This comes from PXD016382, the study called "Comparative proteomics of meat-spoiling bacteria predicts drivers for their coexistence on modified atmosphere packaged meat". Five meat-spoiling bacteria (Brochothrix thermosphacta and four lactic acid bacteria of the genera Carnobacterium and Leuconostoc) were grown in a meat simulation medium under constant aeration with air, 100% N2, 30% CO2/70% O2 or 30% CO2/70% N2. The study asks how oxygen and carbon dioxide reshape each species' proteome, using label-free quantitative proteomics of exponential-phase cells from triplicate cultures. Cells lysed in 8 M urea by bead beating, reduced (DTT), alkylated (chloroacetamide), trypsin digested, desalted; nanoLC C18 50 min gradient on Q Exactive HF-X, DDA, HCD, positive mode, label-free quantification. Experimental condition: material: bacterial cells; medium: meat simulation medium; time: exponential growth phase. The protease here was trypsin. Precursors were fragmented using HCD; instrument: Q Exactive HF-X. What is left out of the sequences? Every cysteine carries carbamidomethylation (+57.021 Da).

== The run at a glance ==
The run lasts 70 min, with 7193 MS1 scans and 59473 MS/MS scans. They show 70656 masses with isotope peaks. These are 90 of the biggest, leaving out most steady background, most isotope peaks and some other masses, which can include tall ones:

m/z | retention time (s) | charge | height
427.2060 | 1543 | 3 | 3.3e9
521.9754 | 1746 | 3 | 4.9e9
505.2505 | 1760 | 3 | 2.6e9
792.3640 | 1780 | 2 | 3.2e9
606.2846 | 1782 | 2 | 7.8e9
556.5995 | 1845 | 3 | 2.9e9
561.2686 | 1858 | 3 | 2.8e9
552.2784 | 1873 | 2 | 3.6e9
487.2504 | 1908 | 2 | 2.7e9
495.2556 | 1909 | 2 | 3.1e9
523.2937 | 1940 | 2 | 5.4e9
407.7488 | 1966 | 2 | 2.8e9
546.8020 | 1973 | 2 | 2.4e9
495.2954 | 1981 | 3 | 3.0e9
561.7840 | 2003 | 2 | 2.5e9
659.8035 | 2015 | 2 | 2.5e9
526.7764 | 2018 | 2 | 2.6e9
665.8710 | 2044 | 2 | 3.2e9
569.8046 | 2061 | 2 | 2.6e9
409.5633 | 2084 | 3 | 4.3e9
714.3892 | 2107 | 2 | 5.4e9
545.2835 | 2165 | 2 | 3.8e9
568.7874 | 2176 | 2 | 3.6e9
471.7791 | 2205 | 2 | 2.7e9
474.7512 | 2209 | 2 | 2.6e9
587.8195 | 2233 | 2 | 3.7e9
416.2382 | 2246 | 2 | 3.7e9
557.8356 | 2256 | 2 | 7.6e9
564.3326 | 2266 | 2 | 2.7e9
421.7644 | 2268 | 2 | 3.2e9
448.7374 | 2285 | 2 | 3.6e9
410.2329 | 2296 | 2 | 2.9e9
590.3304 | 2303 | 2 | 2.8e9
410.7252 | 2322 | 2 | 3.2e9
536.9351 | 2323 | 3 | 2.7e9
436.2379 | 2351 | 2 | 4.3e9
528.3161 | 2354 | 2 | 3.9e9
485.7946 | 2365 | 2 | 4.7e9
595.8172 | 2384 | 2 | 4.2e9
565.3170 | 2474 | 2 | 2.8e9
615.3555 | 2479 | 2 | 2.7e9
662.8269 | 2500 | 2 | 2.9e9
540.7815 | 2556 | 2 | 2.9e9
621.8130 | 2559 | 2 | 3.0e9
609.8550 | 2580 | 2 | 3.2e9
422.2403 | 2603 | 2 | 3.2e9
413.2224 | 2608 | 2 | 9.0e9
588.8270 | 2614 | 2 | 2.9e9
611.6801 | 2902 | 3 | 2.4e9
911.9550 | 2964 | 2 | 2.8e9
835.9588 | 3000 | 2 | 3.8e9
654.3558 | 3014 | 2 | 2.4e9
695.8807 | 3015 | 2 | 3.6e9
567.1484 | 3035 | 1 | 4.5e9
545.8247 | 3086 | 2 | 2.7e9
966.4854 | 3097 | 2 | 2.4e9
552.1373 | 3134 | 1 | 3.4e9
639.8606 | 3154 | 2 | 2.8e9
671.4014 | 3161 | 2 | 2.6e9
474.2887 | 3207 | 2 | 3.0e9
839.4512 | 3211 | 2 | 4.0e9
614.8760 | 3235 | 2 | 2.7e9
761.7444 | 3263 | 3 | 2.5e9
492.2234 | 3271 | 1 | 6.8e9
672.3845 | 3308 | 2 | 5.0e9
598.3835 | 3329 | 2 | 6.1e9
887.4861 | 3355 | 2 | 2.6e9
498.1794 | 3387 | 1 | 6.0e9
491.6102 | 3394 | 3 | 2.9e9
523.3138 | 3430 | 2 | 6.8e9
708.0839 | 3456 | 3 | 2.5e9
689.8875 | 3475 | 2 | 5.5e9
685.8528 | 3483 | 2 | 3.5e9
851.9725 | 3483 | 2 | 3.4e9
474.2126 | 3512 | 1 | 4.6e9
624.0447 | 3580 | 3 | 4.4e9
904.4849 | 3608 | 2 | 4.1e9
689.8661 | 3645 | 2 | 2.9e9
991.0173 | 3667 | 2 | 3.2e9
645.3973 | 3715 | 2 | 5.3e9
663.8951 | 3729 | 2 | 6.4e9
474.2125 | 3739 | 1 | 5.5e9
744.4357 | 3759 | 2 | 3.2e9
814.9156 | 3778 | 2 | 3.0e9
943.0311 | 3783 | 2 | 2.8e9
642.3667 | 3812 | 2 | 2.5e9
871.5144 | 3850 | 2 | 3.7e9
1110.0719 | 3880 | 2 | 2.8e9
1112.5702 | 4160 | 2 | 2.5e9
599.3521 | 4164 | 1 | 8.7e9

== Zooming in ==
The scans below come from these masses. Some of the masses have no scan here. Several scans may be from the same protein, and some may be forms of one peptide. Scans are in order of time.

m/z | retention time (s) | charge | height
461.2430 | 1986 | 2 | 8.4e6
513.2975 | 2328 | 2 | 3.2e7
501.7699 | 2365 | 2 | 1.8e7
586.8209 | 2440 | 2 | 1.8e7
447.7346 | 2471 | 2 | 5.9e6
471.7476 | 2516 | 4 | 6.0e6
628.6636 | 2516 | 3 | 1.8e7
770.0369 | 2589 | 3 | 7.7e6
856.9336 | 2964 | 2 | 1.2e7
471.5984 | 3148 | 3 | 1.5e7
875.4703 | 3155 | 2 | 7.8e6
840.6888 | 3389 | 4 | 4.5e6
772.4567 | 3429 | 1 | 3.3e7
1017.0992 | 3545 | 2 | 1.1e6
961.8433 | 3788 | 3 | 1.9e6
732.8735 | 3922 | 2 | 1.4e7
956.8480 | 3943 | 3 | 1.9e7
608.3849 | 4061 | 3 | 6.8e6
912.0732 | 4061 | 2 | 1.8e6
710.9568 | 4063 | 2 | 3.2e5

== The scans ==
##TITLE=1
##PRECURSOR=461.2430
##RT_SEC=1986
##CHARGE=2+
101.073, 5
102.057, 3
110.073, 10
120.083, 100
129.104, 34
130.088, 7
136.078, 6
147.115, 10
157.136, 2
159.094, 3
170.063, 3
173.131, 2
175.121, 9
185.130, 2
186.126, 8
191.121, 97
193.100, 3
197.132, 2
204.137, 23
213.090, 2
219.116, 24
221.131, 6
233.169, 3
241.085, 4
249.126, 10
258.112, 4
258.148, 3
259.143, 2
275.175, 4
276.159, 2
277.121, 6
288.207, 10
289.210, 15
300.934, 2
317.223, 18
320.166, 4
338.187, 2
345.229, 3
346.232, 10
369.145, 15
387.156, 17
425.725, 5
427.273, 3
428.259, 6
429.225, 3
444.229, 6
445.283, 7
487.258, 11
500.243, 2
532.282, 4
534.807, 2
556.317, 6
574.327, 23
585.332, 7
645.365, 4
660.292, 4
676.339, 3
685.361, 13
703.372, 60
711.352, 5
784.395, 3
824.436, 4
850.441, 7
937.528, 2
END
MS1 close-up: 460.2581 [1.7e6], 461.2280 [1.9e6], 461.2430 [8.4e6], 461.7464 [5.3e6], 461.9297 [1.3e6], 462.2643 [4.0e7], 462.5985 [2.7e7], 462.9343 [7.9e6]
Candidate: AFEEQIGK
Match probability: 0.99
Peaks accounted for:
imm Q	101.073
imm E	102.057
imm F	120.083
y1-H2O	129.104
y1-NH3	130.088
y1	147.115
y2-H2O	186.126
a2	191.121
y2	204.137
b2	219.116
int FE-CO	249.126
int EQ	258.112
int FE	277.121
y3	317.223
a3	320.166
int EEQ-H2O	369.145
int EEQ	387.156
y7²⁺	425.725
y4-H2O	427.273
y4-NH3	428.259
y4	445.283
int EEQI	500.243
y5-H2O	556.317
y5	574.327
y6-H2O	685.361
y6	703.372
y7	850.441

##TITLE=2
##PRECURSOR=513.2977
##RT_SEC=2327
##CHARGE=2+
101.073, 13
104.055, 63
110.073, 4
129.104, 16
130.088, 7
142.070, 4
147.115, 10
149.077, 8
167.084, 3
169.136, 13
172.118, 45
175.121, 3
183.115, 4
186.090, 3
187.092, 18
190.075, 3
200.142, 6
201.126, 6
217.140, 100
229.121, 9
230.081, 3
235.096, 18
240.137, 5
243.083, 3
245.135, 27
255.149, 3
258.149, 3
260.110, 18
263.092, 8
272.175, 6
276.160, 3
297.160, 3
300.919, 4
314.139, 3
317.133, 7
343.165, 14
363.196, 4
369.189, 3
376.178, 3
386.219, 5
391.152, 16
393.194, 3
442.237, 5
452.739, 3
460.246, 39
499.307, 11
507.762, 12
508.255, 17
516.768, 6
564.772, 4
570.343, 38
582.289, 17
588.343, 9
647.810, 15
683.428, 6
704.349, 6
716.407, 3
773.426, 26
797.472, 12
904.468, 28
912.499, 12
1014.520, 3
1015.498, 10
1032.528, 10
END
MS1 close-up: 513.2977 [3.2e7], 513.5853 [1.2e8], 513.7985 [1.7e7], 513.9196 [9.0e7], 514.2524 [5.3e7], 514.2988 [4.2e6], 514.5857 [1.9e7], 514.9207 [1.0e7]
Candidate: IDNIALNPR
Match probability: 0.99
Peaks accounted for:
y1	175.121
a2	201.126
b2	229.121
y2-NH3	255.149
y2	272.175
b3	343.165
y3-NH3	369.189
y3	386.219
y4	499.307
y5	570.343
y6	683.428
y7	797.472
y8	912.499
Another precursor seems to contribute: MLMMQMGQKPSEK/3 at m/z 513.59, with y1 147.115, b2 245.135, y2 276.160, b3 376.178, y4 460.246, y5 588.343, y6 716.407, y7 773.426, y8 904.468, y9 1032.528

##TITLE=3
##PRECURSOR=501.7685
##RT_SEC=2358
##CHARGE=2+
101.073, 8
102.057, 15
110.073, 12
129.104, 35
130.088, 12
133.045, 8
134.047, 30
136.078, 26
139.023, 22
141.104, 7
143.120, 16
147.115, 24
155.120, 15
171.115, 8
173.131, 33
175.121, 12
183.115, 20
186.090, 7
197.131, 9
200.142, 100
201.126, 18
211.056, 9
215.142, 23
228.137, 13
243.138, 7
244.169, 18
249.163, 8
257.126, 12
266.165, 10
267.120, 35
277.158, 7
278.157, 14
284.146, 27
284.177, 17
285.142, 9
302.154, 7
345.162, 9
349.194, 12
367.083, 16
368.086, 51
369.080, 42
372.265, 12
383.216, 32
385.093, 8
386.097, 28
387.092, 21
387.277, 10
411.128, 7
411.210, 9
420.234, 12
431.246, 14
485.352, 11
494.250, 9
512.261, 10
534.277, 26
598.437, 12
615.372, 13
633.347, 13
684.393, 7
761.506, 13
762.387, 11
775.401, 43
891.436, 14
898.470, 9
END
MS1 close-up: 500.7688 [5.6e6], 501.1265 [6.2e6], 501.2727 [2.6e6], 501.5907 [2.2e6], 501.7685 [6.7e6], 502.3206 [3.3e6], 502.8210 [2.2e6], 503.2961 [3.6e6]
Candidate: NICAIFHK
Match probability: 0.99
Peaks accounted for:
imm H	110.073
y1-H2O	129.104
y1-NH3	130.088
imm C(cam)	133.045
y1	147.115
a2	200.142
b2	228.137
y2-H2O	266.165
y2	284.177
int ICA	345.162
y3	431.246
y5	615.372
y6	775.401
Another precursor seems to contribute: ELYLIKPK/2 at m/z 502.32, with b2 243.138, y2 244.169, y3 372.265, y4 485.352, y5 598.437, y6 761.506

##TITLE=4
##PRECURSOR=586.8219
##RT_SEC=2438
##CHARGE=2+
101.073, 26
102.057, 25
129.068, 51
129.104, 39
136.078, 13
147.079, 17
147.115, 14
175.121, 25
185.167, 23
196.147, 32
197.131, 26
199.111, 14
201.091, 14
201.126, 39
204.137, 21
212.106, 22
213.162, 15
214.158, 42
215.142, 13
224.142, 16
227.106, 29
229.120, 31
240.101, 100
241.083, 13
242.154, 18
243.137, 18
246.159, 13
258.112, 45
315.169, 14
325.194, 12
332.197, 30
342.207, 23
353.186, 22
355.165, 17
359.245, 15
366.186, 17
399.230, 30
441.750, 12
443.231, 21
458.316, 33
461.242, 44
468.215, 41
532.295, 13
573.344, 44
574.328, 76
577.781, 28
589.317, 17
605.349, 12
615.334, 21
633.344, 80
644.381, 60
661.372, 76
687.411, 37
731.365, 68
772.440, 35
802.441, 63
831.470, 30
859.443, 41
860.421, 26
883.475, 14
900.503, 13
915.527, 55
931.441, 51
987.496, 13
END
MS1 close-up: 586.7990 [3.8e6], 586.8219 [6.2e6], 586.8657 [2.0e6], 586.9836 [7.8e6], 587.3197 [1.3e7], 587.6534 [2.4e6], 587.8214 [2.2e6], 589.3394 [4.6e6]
Candidate: EQLDIIEQGK
Match probability: 0.99
Peaks accounted for:
imm Q	101.073
a1	102.057
y1-H2O	129.104
y1	147.115
y2	204.137
b2-H2O	240.101
b2-NH3	241.083
b2	258.112
y3-NH3	315.169
y3	332.197
int LDI	342.207
b3-H2O	353.186
y4-H2O	443.231
y4	461.242
b4-H2O	468.215
y5	574.328
y6	687.411
y7	802.441
y8	915.527
Another precursor seems to contribute: FRDLTPEQQADVIAR/3 at m/z 586.98, with y1 175.121, y2 246.159, y3 359.245, y4 458.316, b4 532.295, y5 573.344, b5 633.344, y6 644.381, y7 772.440, b7 859.443, y8 900.503

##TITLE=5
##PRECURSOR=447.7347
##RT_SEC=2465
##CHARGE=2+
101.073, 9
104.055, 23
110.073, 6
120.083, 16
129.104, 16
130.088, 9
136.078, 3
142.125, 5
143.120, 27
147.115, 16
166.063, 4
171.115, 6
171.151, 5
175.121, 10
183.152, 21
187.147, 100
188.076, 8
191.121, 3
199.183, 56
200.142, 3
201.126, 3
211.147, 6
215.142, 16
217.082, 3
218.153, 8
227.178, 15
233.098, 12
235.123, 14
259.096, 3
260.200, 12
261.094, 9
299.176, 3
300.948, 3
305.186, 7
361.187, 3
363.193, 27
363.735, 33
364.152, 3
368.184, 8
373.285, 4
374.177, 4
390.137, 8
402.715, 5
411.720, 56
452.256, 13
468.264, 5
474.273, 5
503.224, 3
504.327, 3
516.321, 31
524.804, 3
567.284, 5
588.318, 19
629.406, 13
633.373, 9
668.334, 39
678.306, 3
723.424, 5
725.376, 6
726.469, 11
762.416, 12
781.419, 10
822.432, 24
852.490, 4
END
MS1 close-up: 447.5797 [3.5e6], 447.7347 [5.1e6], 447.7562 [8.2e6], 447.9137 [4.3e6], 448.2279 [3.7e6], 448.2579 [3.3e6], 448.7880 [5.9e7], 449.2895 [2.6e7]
Candidate: MEEMILK via the M+1 peak
Match probability: 0.90
Peaks accounted for:
imm M	104.055
y1-H2O	129.104
y1-NH3	130.088
y1	147.115
a2	233.098
y2	260.200
b2	261.094
y3	373.285
b3	390.137
y4	504.327
y5	633.373
y6	762.416

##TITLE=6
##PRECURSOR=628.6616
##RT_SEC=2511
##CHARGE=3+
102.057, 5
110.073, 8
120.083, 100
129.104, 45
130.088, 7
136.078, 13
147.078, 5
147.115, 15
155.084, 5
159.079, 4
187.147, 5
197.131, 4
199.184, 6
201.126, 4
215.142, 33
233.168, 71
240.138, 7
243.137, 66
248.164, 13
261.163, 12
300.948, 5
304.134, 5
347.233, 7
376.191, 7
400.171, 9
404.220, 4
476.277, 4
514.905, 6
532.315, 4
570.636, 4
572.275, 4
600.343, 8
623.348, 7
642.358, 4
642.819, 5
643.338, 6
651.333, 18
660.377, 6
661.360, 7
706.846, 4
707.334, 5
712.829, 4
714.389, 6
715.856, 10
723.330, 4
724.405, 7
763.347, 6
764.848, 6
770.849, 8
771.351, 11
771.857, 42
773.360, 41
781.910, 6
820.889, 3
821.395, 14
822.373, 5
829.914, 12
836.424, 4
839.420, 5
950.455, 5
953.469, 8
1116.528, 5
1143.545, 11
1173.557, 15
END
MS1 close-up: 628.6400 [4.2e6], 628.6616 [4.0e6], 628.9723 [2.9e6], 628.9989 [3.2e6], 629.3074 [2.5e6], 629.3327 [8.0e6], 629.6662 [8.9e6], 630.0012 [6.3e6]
Candidate: SSFFNHTVHLNPVAGEK
Match probability: 0.90
Peaks accounted for:
imm E	102.057
imm H	110.073
imm F	120.083
y1-H2O	129.104
y1-NH3	130.088
a2	147.078
y1	147.115
b3-H2O	304.134
y4	404.220
y15³⁺	570.636
y6	600.343
y12-H2O²⁺	642.358
b11²⁺	642.819
y7	714.389

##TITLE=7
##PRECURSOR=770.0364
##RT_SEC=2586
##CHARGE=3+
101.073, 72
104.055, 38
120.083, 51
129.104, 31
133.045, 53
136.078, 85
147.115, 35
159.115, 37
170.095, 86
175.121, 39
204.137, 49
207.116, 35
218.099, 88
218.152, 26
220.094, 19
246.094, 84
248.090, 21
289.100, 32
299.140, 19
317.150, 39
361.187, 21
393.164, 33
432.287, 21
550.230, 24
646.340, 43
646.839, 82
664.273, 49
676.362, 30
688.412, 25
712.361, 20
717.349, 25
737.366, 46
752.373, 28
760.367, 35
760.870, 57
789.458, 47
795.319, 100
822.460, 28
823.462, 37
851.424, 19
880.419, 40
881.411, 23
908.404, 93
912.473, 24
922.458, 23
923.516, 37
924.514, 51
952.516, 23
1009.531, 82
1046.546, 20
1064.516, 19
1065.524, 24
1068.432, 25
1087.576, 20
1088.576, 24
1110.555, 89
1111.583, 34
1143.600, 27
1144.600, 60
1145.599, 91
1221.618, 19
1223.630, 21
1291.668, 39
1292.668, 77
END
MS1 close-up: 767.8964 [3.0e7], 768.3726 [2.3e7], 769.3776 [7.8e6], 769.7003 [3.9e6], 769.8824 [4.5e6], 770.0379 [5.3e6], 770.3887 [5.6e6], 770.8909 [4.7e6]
Candidate: RYDDNMLCQTGYTNAATLAK via the M+2 peak
Match probability: 0.99
Peaks accounted for:
imm Q	101.073
imm M	104.055
y1-H2O	129.104
imm C(cam)	133.045
imm Y	136.078
y1	147.115
y2	218.152
y4	432.287
b4	550.230
b5	664.273
y7	688.412
y8	789.458
b6	795.319
b7	908.404
y9	952.516
y10	1009.531
b8	1068.432
y12-NH3	1221.618

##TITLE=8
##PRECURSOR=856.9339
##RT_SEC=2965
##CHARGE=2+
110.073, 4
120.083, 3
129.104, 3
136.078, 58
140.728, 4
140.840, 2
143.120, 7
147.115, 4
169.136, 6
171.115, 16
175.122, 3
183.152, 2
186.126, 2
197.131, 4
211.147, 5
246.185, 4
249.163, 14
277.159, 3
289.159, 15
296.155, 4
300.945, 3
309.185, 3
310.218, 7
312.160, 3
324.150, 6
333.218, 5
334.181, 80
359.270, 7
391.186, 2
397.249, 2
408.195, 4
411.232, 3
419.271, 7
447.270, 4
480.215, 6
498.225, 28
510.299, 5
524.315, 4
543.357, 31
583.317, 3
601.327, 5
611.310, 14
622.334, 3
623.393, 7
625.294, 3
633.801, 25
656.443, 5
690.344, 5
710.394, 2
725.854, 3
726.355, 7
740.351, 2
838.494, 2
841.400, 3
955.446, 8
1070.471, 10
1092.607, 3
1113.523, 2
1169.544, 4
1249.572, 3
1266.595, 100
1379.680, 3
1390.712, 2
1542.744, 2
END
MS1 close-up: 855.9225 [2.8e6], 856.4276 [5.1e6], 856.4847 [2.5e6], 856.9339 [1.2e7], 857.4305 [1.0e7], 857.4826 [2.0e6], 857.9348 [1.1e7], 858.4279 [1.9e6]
Candidate: AVYIPVDNTEIYCR
Match probability: 0.99
Peaks accounted for:
imm Y	136.078
a2	143.120
int PV-CO	169.136
b2	171.115
y1	175.122
int IP-CO	183.152
int PV	197.131
int IP	211.147
int YI-CO	249.163
int YI	277.159
int IPV	310.218
int PVD	312.160
b3	334.181
a4	419.271
b4	447.270
y4	611.310
y10-NH3²⁺	625.294
y10²⁺	633.801
y11²⁺	690.344
y5	740.351
y6	841.400
y7	955.446
y8	1070.471
y9	1169.544
y10-NH3	1249.572
y10	1266.595
y11	1379.680
y12	1542.744

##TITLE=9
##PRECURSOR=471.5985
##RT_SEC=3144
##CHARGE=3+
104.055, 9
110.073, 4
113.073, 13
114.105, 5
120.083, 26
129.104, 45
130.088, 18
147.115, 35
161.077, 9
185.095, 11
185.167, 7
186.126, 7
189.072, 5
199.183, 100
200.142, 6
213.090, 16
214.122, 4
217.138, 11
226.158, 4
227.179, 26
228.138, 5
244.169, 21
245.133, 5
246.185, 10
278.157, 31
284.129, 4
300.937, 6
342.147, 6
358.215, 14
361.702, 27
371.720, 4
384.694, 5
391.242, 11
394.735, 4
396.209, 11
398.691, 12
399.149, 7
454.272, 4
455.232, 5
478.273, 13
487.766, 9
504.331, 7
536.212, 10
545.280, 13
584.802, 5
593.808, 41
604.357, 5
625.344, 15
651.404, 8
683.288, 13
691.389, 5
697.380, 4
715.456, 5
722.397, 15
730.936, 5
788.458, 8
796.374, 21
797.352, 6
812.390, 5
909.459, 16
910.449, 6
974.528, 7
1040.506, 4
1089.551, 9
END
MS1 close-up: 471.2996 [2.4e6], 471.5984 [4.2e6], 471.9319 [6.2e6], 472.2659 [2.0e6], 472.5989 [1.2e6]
Candidate: IIPDADHFLIMK
Match probability: 0.99
Peaks accounted for:
imm M	104.055
imm H	110.073
imm F	120.083
y1-H2O	129.104
y1-NH3	130.088
y1	147.115
int PD-CO	185.095
a2	199.183
int PD	213.090
int IM-CO	217.138
b2	227.179
int IM	245.133
y2	278.157
int PDA	284.129
y3	391.242
y6²⁺	394.735
y10³⁺	396.209
b8²⁺	455.232
y8²⁺	487.766
y4	504.331
y9²⁺	545.280
y10-H2O²⁺	584.802
y10²⁺	593.808
y5	651.404
int PDADHF	683.288
y6	788.458
b8	909.459
y8	974.528
y9	1089.551

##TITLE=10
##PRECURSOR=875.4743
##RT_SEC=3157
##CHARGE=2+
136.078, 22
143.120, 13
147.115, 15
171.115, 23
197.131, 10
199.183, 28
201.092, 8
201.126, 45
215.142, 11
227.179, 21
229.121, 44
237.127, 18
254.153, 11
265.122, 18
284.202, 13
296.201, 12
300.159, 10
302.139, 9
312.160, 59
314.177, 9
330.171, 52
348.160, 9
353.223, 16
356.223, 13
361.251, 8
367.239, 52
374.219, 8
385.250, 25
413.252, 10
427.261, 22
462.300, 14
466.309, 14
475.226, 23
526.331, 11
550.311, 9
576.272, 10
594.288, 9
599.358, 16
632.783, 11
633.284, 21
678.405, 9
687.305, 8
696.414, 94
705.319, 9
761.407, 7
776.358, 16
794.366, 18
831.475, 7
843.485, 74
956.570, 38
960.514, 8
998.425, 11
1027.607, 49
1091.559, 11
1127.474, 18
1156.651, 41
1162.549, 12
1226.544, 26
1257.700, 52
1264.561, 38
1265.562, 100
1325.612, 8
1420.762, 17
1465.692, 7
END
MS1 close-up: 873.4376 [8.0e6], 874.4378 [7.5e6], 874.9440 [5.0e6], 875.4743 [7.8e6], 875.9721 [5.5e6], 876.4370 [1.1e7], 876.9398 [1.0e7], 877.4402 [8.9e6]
Candidate: DLTYTEAIFPHTTLK
Match probability: 0.90
Peaks accounted for:
imm Y	136.078
y1	147.115
int LT-H2O	197.131
a2	201.126
int LT	215.142
b2	229.121
int TY-CO	237.127
int TY	265.122
int TEA	302.139
b3-H2O	312.160
int EAI	314.177
b3	330.171
y3	361.251
y4	462.300
b4-H2O	475.226
b5-H2O	576.272
b5	594.288
y5	599.358
y6-H2O	678.405
y6	696.414
b6-H2O	705.319
y13²⁺	761.407
b7-H2O	776.358
b7	794.366
y7	843.485
y8	956.570
y9	1027.607
y10	1156.651
y11	1257.700
y12	1420.762

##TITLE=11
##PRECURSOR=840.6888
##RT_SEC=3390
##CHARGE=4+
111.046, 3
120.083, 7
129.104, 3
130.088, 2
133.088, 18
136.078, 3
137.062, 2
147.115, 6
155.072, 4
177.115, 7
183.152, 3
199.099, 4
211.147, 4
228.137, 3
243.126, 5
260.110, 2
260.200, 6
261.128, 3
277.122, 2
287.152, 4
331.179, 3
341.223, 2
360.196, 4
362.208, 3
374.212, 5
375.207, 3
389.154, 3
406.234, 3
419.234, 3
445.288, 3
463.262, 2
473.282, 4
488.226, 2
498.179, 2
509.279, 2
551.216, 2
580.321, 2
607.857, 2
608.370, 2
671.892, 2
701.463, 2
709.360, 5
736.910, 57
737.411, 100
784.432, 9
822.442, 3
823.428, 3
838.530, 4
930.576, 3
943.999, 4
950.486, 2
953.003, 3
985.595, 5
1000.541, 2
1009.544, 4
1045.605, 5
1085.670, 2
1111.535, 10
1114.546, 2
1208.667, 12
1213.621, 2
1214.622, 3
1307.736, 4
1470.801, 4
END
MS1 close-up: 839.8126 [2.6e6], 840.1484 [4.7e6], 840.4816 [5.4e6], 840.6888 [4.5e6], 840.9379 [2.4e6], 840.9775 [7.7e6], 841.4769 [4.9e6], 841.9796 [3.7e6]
Candidate: ISGEGKPLILLHGNGEDSSIFEDQIEAFSQK via the M+1 peak
Match probability: 0.90
Peaks accounted for:
imm F	120.083
y1-H2O	129.104
y1-NH3	130.088
y1	147.115
y3	362.208
y4	509.279
y5	580.321
y6	709.360
y7	822.442
b19-H2O²⁺	943.999
b19²⁺	953.003
b20-H2O²⁺	1000.541
b20²⁺	1009.544

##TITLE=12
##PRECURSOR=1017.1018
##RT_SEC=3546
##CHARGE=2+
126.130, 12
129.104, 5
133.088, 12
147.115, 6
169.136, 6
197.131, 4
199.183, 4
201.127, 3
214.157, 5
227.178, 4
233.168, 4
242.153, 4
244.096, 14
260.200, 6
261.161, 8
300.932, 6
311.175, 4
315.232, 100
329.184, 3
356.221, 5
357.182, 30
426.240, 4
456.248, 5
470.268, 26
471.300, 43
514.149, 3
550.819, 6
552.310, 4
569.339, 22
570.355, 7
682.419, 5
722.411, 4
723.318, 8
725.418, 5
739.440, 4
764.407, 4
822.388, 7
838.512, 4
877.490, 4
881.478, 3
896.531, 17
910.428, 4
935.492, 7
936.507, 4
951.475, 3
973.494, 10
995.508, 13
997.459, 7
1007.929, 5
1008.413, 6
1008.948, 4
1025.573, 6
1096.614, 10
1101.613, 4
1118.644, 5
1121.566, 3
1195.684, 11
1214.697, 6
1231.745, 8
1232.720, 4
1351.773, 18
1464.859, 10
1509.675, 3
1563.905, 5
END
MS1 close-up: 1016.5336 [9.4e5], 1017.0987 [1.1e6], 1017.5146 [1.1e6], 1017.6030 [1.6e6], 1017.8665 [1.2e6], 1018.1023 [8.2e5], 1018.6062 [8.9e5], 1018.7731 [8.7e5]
Candidate: NELLVIGVVAEPTQVPLNK
Match probability: 0.99
Peaks accounted for:
y1-H2O	129.104
y1	147.115
int VP-CO	169.136
int VP	197.131
int LL-CO	199.183
int LL	227.178
b2	244.096
y2	261.161
a3	329.184
int ELL	356.221
b3	357.182
int PTQV	426.240
b4	470.268
y4	471.300
b5-NH3	552.310
b5	569.339
b6	682.419
b7-NH3	722.411
b7	739.440
b8	838.512
y8	896.531
y9	1025.573
y10	1096.614
y11	1195.684
y13	1351.773
y14	1464.859

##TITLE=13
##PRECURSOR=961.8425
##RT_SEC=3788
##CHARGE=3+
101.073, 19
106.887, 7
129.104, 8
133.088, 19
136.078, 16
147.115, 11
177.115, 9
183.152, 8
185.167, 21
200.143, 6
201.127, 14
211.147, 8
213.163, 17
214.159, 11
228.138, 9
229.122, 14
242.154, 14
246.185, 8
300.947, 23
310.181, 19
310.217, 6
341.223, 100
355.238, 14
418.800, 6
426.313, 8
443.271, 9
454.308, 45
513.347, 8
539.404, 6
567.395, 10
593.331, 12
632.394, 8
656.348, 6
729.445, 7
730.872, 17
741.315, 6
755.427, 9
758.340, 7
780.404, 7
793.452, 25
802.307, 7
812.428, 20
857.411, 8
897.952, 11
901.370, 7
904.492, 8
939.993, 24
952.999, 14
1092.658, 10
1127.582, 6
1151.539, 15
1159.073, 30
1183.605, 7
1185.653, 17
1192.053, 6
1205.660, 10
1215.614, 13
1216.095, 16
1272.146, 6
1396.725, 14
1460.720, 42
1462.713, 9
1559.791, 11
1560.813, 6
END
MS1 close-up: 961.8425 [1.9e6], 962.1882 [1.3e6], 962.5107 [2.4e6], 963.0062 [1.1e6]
Candidate: LVQLISNNEEAIVPLVHLVDM[+15.9949]DDYK
Match probability: 0.90
Peaks accounted for:
imm Q	101.073
y1-H2O	129.104
imm Y	136.078
y1	147.115
int PL-CO	183.152
a2	185.167
int VQ-CO	200.143
int IS	201.127
int PL	211.147
b2	213.163
int QL-CO	214.159
int VQ	228.138
int QL	242.154
y2	310.181
int IVP	310.217
b3	341.223
int QLI	355.238
a4	426.313
b4	454.308
b5	567.395
y12²⁺	730.872
y13²⁺	780.404
y6	802.307
y7	901.370
y20²⁺	1159.073
y21²⁺	1215.614
y22²⁺	1272.146
y12-CH4SO	1396.725
y12	1460.720
y13	1559.791

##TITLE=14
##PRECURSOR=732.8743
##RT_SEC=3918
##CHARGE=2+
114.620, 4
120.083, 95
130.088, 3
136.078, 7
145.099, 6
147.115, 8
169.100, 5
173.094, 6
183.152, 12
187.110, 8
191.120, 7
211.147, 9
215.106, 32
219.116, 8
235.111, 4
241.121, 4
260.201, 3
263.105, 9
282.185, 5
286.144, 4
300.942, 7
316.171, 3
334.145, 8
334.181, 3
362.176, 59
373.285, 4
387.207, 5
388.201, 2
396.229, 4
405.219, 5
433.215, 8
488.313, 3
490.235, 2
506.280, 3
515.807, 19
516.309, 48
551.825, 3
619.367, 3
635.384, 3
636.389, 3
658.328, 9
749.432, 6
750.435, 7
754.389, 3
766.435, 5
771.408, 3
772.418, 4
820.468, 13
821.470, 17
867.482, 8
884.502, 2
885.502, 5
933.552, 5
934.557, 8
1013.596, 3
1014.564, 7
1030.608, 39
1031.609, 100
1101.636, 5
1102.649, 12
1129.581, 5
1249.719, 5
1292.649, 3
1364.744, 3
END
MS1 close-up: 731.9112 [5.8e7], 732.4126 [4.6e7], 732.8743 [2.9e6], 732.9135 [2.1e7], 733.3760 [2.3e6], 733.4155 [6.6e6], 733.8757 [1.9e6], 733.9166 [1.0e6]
Candidate: TAYDFTFLSMLR
Match probability: 0.99
Peaks accounted for:
imm F	120.083
imm Y	136.078
a2	145.099
b2	173.094
y4	506.280
y5	619.367
y6	766.435
y7	867.482
y8	1014.564
y9	1129.581
y10	1292.649
Another precursor seems to contribute: VDFAPLANFDLLK/2 at m/z 731.91, with y1 147.115, b2 215.106, y2 260.201, b3 362.176, y3 373.285, b4 433.215, y4 488.313, y5 635.384, y6 749.432, y7 820.468, y8 933.552, y9 1030.608, y10 1101.636

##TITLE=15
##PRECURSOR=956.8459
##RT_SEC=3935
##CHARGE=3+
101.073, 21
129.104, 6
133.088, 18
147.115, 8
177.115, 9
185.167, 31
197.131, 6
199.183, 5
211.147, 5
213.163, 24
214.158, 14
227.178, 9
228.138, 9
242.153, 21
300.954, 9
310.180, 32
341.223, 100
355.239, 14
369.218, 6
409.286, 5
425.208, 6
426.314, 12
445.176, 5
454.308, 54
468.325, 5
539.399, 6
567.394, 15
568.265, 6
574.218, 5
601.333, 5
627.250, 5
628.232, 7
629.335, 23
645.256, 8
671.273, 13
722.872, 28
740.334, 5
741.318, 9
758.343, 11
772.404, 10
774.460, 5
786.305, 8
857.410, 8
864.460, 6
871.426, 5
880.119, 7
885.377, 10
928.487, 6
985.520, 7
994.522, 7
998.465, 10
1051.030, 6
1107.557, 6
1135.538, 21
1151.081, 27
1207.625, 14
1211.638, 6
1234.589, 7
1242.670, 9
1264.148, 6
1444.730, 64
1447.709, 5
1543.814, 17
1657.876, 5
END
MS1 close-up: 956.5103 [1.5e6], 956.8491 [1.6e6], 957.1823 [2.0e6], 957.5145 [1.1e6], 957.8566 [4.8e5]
Candidate: LVQLISNNEEAIVPLVHLVDMDDYK via the M+1 peak
Match probability: 0.99
Peaks accounted for:
imm Q	101.073
y1-H2O	129.104
y1	147.115
a2	185.167
int VP	197.131
int LI-CO	199.183
int PL	211.147
b2	213.163
int QL-CO	214.158
int LI	227.178
int VQ	228.138
int QL	242.153
y2	310.180
b3	341.223
int QLI	355.239
int VPLV	409.286
y3	425.208
a4	426.314
int SNNE	445.176
b4	454.308
a5	539.399
b5	567.394
y9²⁺	568.265
y5	671.273
y12²⁺	722.872
y13²⁺	772.404
y6	786.305
y15²⁺	864.460
y7	885.377
b9-NH3	994.522
y8	998.465
y19²⁺	1107.557
y9	1135.538
y20²⁺	1151.081
y21²⁺	1207.625
b11	1211.638
y10	1234.589
y22²⁺	1264.148
y12	1444.730
y13	1543.814

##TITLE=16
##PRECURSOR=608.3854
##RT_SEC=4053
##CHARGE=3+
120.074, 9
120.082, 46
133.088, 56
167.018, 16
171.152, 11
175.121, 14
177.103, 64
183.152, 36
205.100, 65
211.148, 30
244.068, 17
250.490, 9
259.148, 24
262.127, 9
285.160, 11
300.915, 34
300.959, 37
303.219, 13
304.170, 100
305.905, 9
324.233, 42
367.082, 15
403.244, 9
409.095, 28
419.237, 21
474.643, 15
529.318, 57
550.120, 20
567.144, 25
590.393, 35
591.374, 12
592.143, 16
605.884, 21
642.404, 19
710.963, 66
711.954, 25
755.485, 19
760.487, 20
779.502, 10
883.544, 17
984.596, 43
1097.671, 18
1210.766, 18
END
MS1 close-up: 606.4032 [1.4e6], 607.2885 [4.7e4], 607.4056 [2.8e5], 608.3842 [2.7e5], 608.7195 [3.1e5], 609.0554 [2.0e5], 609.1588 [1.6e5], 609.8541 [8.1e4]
Candidate: GFVVPILLTQLLPEKR
Match probability: 0.99
Peaks accounted for:
imm F	120.082
y1	175.121
a2	177.103
int PI-CO	183.152
b2	205.100
int PI	211.148
y2	303.219
b3	304.170
int PIL	324.233
b4	403.244
y4	529.318
y10²⁺	605.884
y5	642.404
y12²⁺	710.963
y6	755.485
y13²⁺	760.487
y7	883.544
y8	984.596
y9	1097.671
y10	1210.766

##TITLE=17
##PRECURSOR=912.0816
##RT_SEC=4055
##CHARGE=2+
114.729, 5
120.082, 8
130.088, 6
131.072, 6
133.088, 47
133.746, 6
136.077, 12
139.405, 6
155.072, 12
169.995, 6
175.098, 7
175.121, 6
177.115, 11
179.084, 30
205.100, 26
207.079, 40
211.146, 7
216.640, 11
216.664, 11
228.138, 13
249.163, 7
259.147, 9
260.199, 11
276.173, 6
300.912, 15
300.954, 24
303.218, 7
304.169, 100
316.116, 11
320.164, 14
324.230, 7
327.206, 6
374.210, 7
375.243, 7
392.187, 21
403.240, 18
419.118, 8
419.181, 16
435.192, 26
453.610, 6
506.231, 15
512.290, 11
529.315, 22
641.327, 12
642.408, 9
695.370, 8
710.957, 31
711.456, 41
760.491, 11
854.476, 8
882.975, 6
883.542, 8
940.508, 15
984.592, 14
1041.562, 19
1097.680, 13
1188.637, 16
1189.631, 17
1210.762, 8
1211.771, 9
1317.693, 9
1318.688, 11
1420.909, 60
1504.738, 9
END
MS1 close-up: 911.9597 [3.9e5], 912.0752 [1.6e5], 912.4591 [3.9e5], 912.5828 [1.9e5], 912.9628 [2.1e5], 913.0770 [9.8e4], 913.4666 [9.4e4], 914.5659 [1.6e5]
Same neutral mass as scan 16, in a different charge state and at about the same time. The peaks in common include scan 16's y4, y5, y7, y8, y9, y10, y12²⁺ and y13²⁺.
Candidate: GFVVPILLTQLLPEKR
Match probability: 0.90
Peaks accounted for:
imm F	120.082
y1	175.121
b2	205.100
a3	276.173
y2	303.218
b3	304.169
int PIL	324.230
a4	375.243
b4	403.240
y4-NH3	512.290
y4	529.315
y5	642.408
y12²⁺	710.957
y12²⁺ isotope	711.456
y13²⁺	760.491
y7	883.542
y8	984.592
y9	1097.680
y10	1210.762
y10 isotope	1211.771
y12	1420.909

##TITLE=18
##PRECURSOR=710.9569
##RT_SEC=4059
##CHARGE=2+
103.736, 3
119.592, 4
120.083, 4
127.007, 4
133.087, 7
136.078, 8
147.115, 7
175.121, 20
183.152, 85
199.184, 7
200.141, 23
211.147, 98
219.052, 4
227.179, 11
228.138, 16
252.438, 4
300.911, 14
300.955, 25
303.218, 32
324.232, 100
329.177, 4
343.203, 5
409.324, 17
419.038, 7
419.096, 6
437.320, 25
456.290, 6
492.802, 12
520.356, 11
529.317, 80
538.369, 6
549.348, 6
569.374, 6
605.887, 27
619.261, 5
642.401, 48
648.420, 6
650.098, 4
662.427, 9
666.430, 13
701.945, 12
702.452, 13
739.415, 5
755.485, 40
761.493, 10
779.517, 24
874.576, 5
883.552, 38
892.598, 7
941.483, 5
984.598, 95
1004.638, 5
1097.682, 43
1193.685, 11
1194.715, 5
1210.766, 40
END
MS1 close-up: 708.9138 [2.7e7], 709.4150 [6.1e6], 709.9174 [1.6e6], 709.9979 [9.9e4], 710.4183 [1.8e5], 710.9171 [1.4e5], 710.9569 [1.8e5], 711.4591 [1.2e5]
Compared with scan 16, the neutral mass is about 402.24 Da lighter. The two peak together, so the shorter may have broken off the longer in the ion source. Recurring here: scan 16's y4, y5, y6, y7, y8, y9, y10 and y10²⁺.
Candidate: PILLTQLLPEKR
Match probability: 0.99
Peaks accounted for:
y1	175.121
a2	183.152
int IL-CO	199.184
b2	211.147
int IL	227.179
y2	303.218
b3	324.232
int LTQ	343.203
a4	409.324
b4	437.320
int LLTQ	456.290
y8²⁺	492.802
b5-H2O	520.356
y4	529.317
b5	538.369
y9²⁺	549.348
y10²⁺	605.887
y5	642.401
b6-H2O	648.420
y11²⁺	662.427
b6	666.430
y6	755.485
b7	779.517
y7	883.552
b8	892.598
y8	984.598
y9	1097.682
y10	1210.766

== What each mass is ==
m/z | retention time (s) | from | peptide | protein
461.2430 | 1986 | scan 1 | AFEEQIGK | Carbonic anhydrase (A0A5F0MC19)
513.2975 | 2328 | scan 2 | IDNIALNPR | Carbonic anhydrase (A0A5F0MC19)
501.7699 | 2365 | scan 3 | NICAIFHK | Carbonic anhydrase (A0A5F0MC19)
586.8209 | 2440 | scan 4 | EQLDIIEQGK | Lactate dehydrogenase (A0A2R8A0V6)
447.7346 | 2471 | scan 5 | MEEMILK via the M+1 peak | Lactate dehydrogenase (A0A2R8A0V6)
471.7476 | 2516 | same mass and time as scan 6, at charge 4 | SSFFNHTVHLNPVAGEK | Carbonic anhydrase (A0A5F0MC19)
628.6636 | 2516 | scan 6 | SSFFNHTVHLNPVAGEK | Carbonic anhydrase (A0A5F0MC19)
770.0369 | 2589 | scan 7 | RYDDNMLCQTGYTNAATLAK via the M+2 peak | Lactate dehydrogenase (A0A2R8A0V6)
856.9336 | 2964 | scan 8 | AVYIPVDNTEIYCR | Alpha/beta hydrolase (A0A7Z8G3C8)
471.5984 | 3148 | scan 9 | IIPDADHFLIMK | Alpha/beta hydrolase (A0A7Z8G3C8)
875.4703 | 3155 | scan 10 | DLTYTEAIFPHTTLK | Lactate dehydrogenase (A0A2R8A0V6)
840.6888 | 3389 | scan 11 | ISGEGKPLILLHGNGEDSSIFEDQIEAFSQK via the M+1 peak | Alpha/beta hydrolase (A0A7Z8G3C8)
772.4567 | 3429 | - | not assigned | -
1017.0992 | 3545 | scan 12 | NELLVIGVVAEPTQVPLNK | Carbonic anhydrase (A0A5F0MC19)
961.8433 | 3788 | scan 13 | LVQLISNNEEAIVPLVHLVDM[+15.9949]DDYK | Lactate dehydrogenase (A0A2R8A0V6)
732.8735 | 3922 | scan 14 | TAYDFTFLSMLR | Lactate dehydrogenase (A0A2R8A0V6)
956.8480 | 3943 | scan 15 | LVQLISNNEEAIVPLVHLVDMDDYK via the M+1 peak | Lactate dehydrogenase (A0A2R8A0V6)
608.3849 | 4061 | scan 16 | GFVVPILLTQLLPEKR | Carbonic anhydrase (A0A5F0MC19)
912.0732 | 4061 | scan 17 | GFVVPILLTQLLPEKR | Carbonic anhydrase (A0A5F0MC19)
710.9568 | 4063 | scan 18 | PILLTQLLPEKR | Carbonic anhydrase (A0A5F0MC19)

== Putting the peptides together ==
- Scans 1, 2, 3, 6, 12, 16, 17 and 18: 7 peptides of Carbonic anhydrase (CKN69_10070, A0A5F0MC19). These scans cover residues 19-26, 63-79, 123-141, 146-154, 159-174 and 210-217 of its 235 residues.
- Scans 4, 5, 7, 10, 13, 14 and 15: 6 peptides of Lactate dehydrogenase (CKN69_11230, A0A2R8A0V6). These scans cover residues 17-28, 49-63, 215-266 and 306-315 of its 315 residues.
- Scans 8, 9 and 11: 3 peptides of Alpha/beta hydrolase (CKN69_13000, A0A7Z8G3C8). These scans cover residues 3-47 and 209-220 of its 238 residues.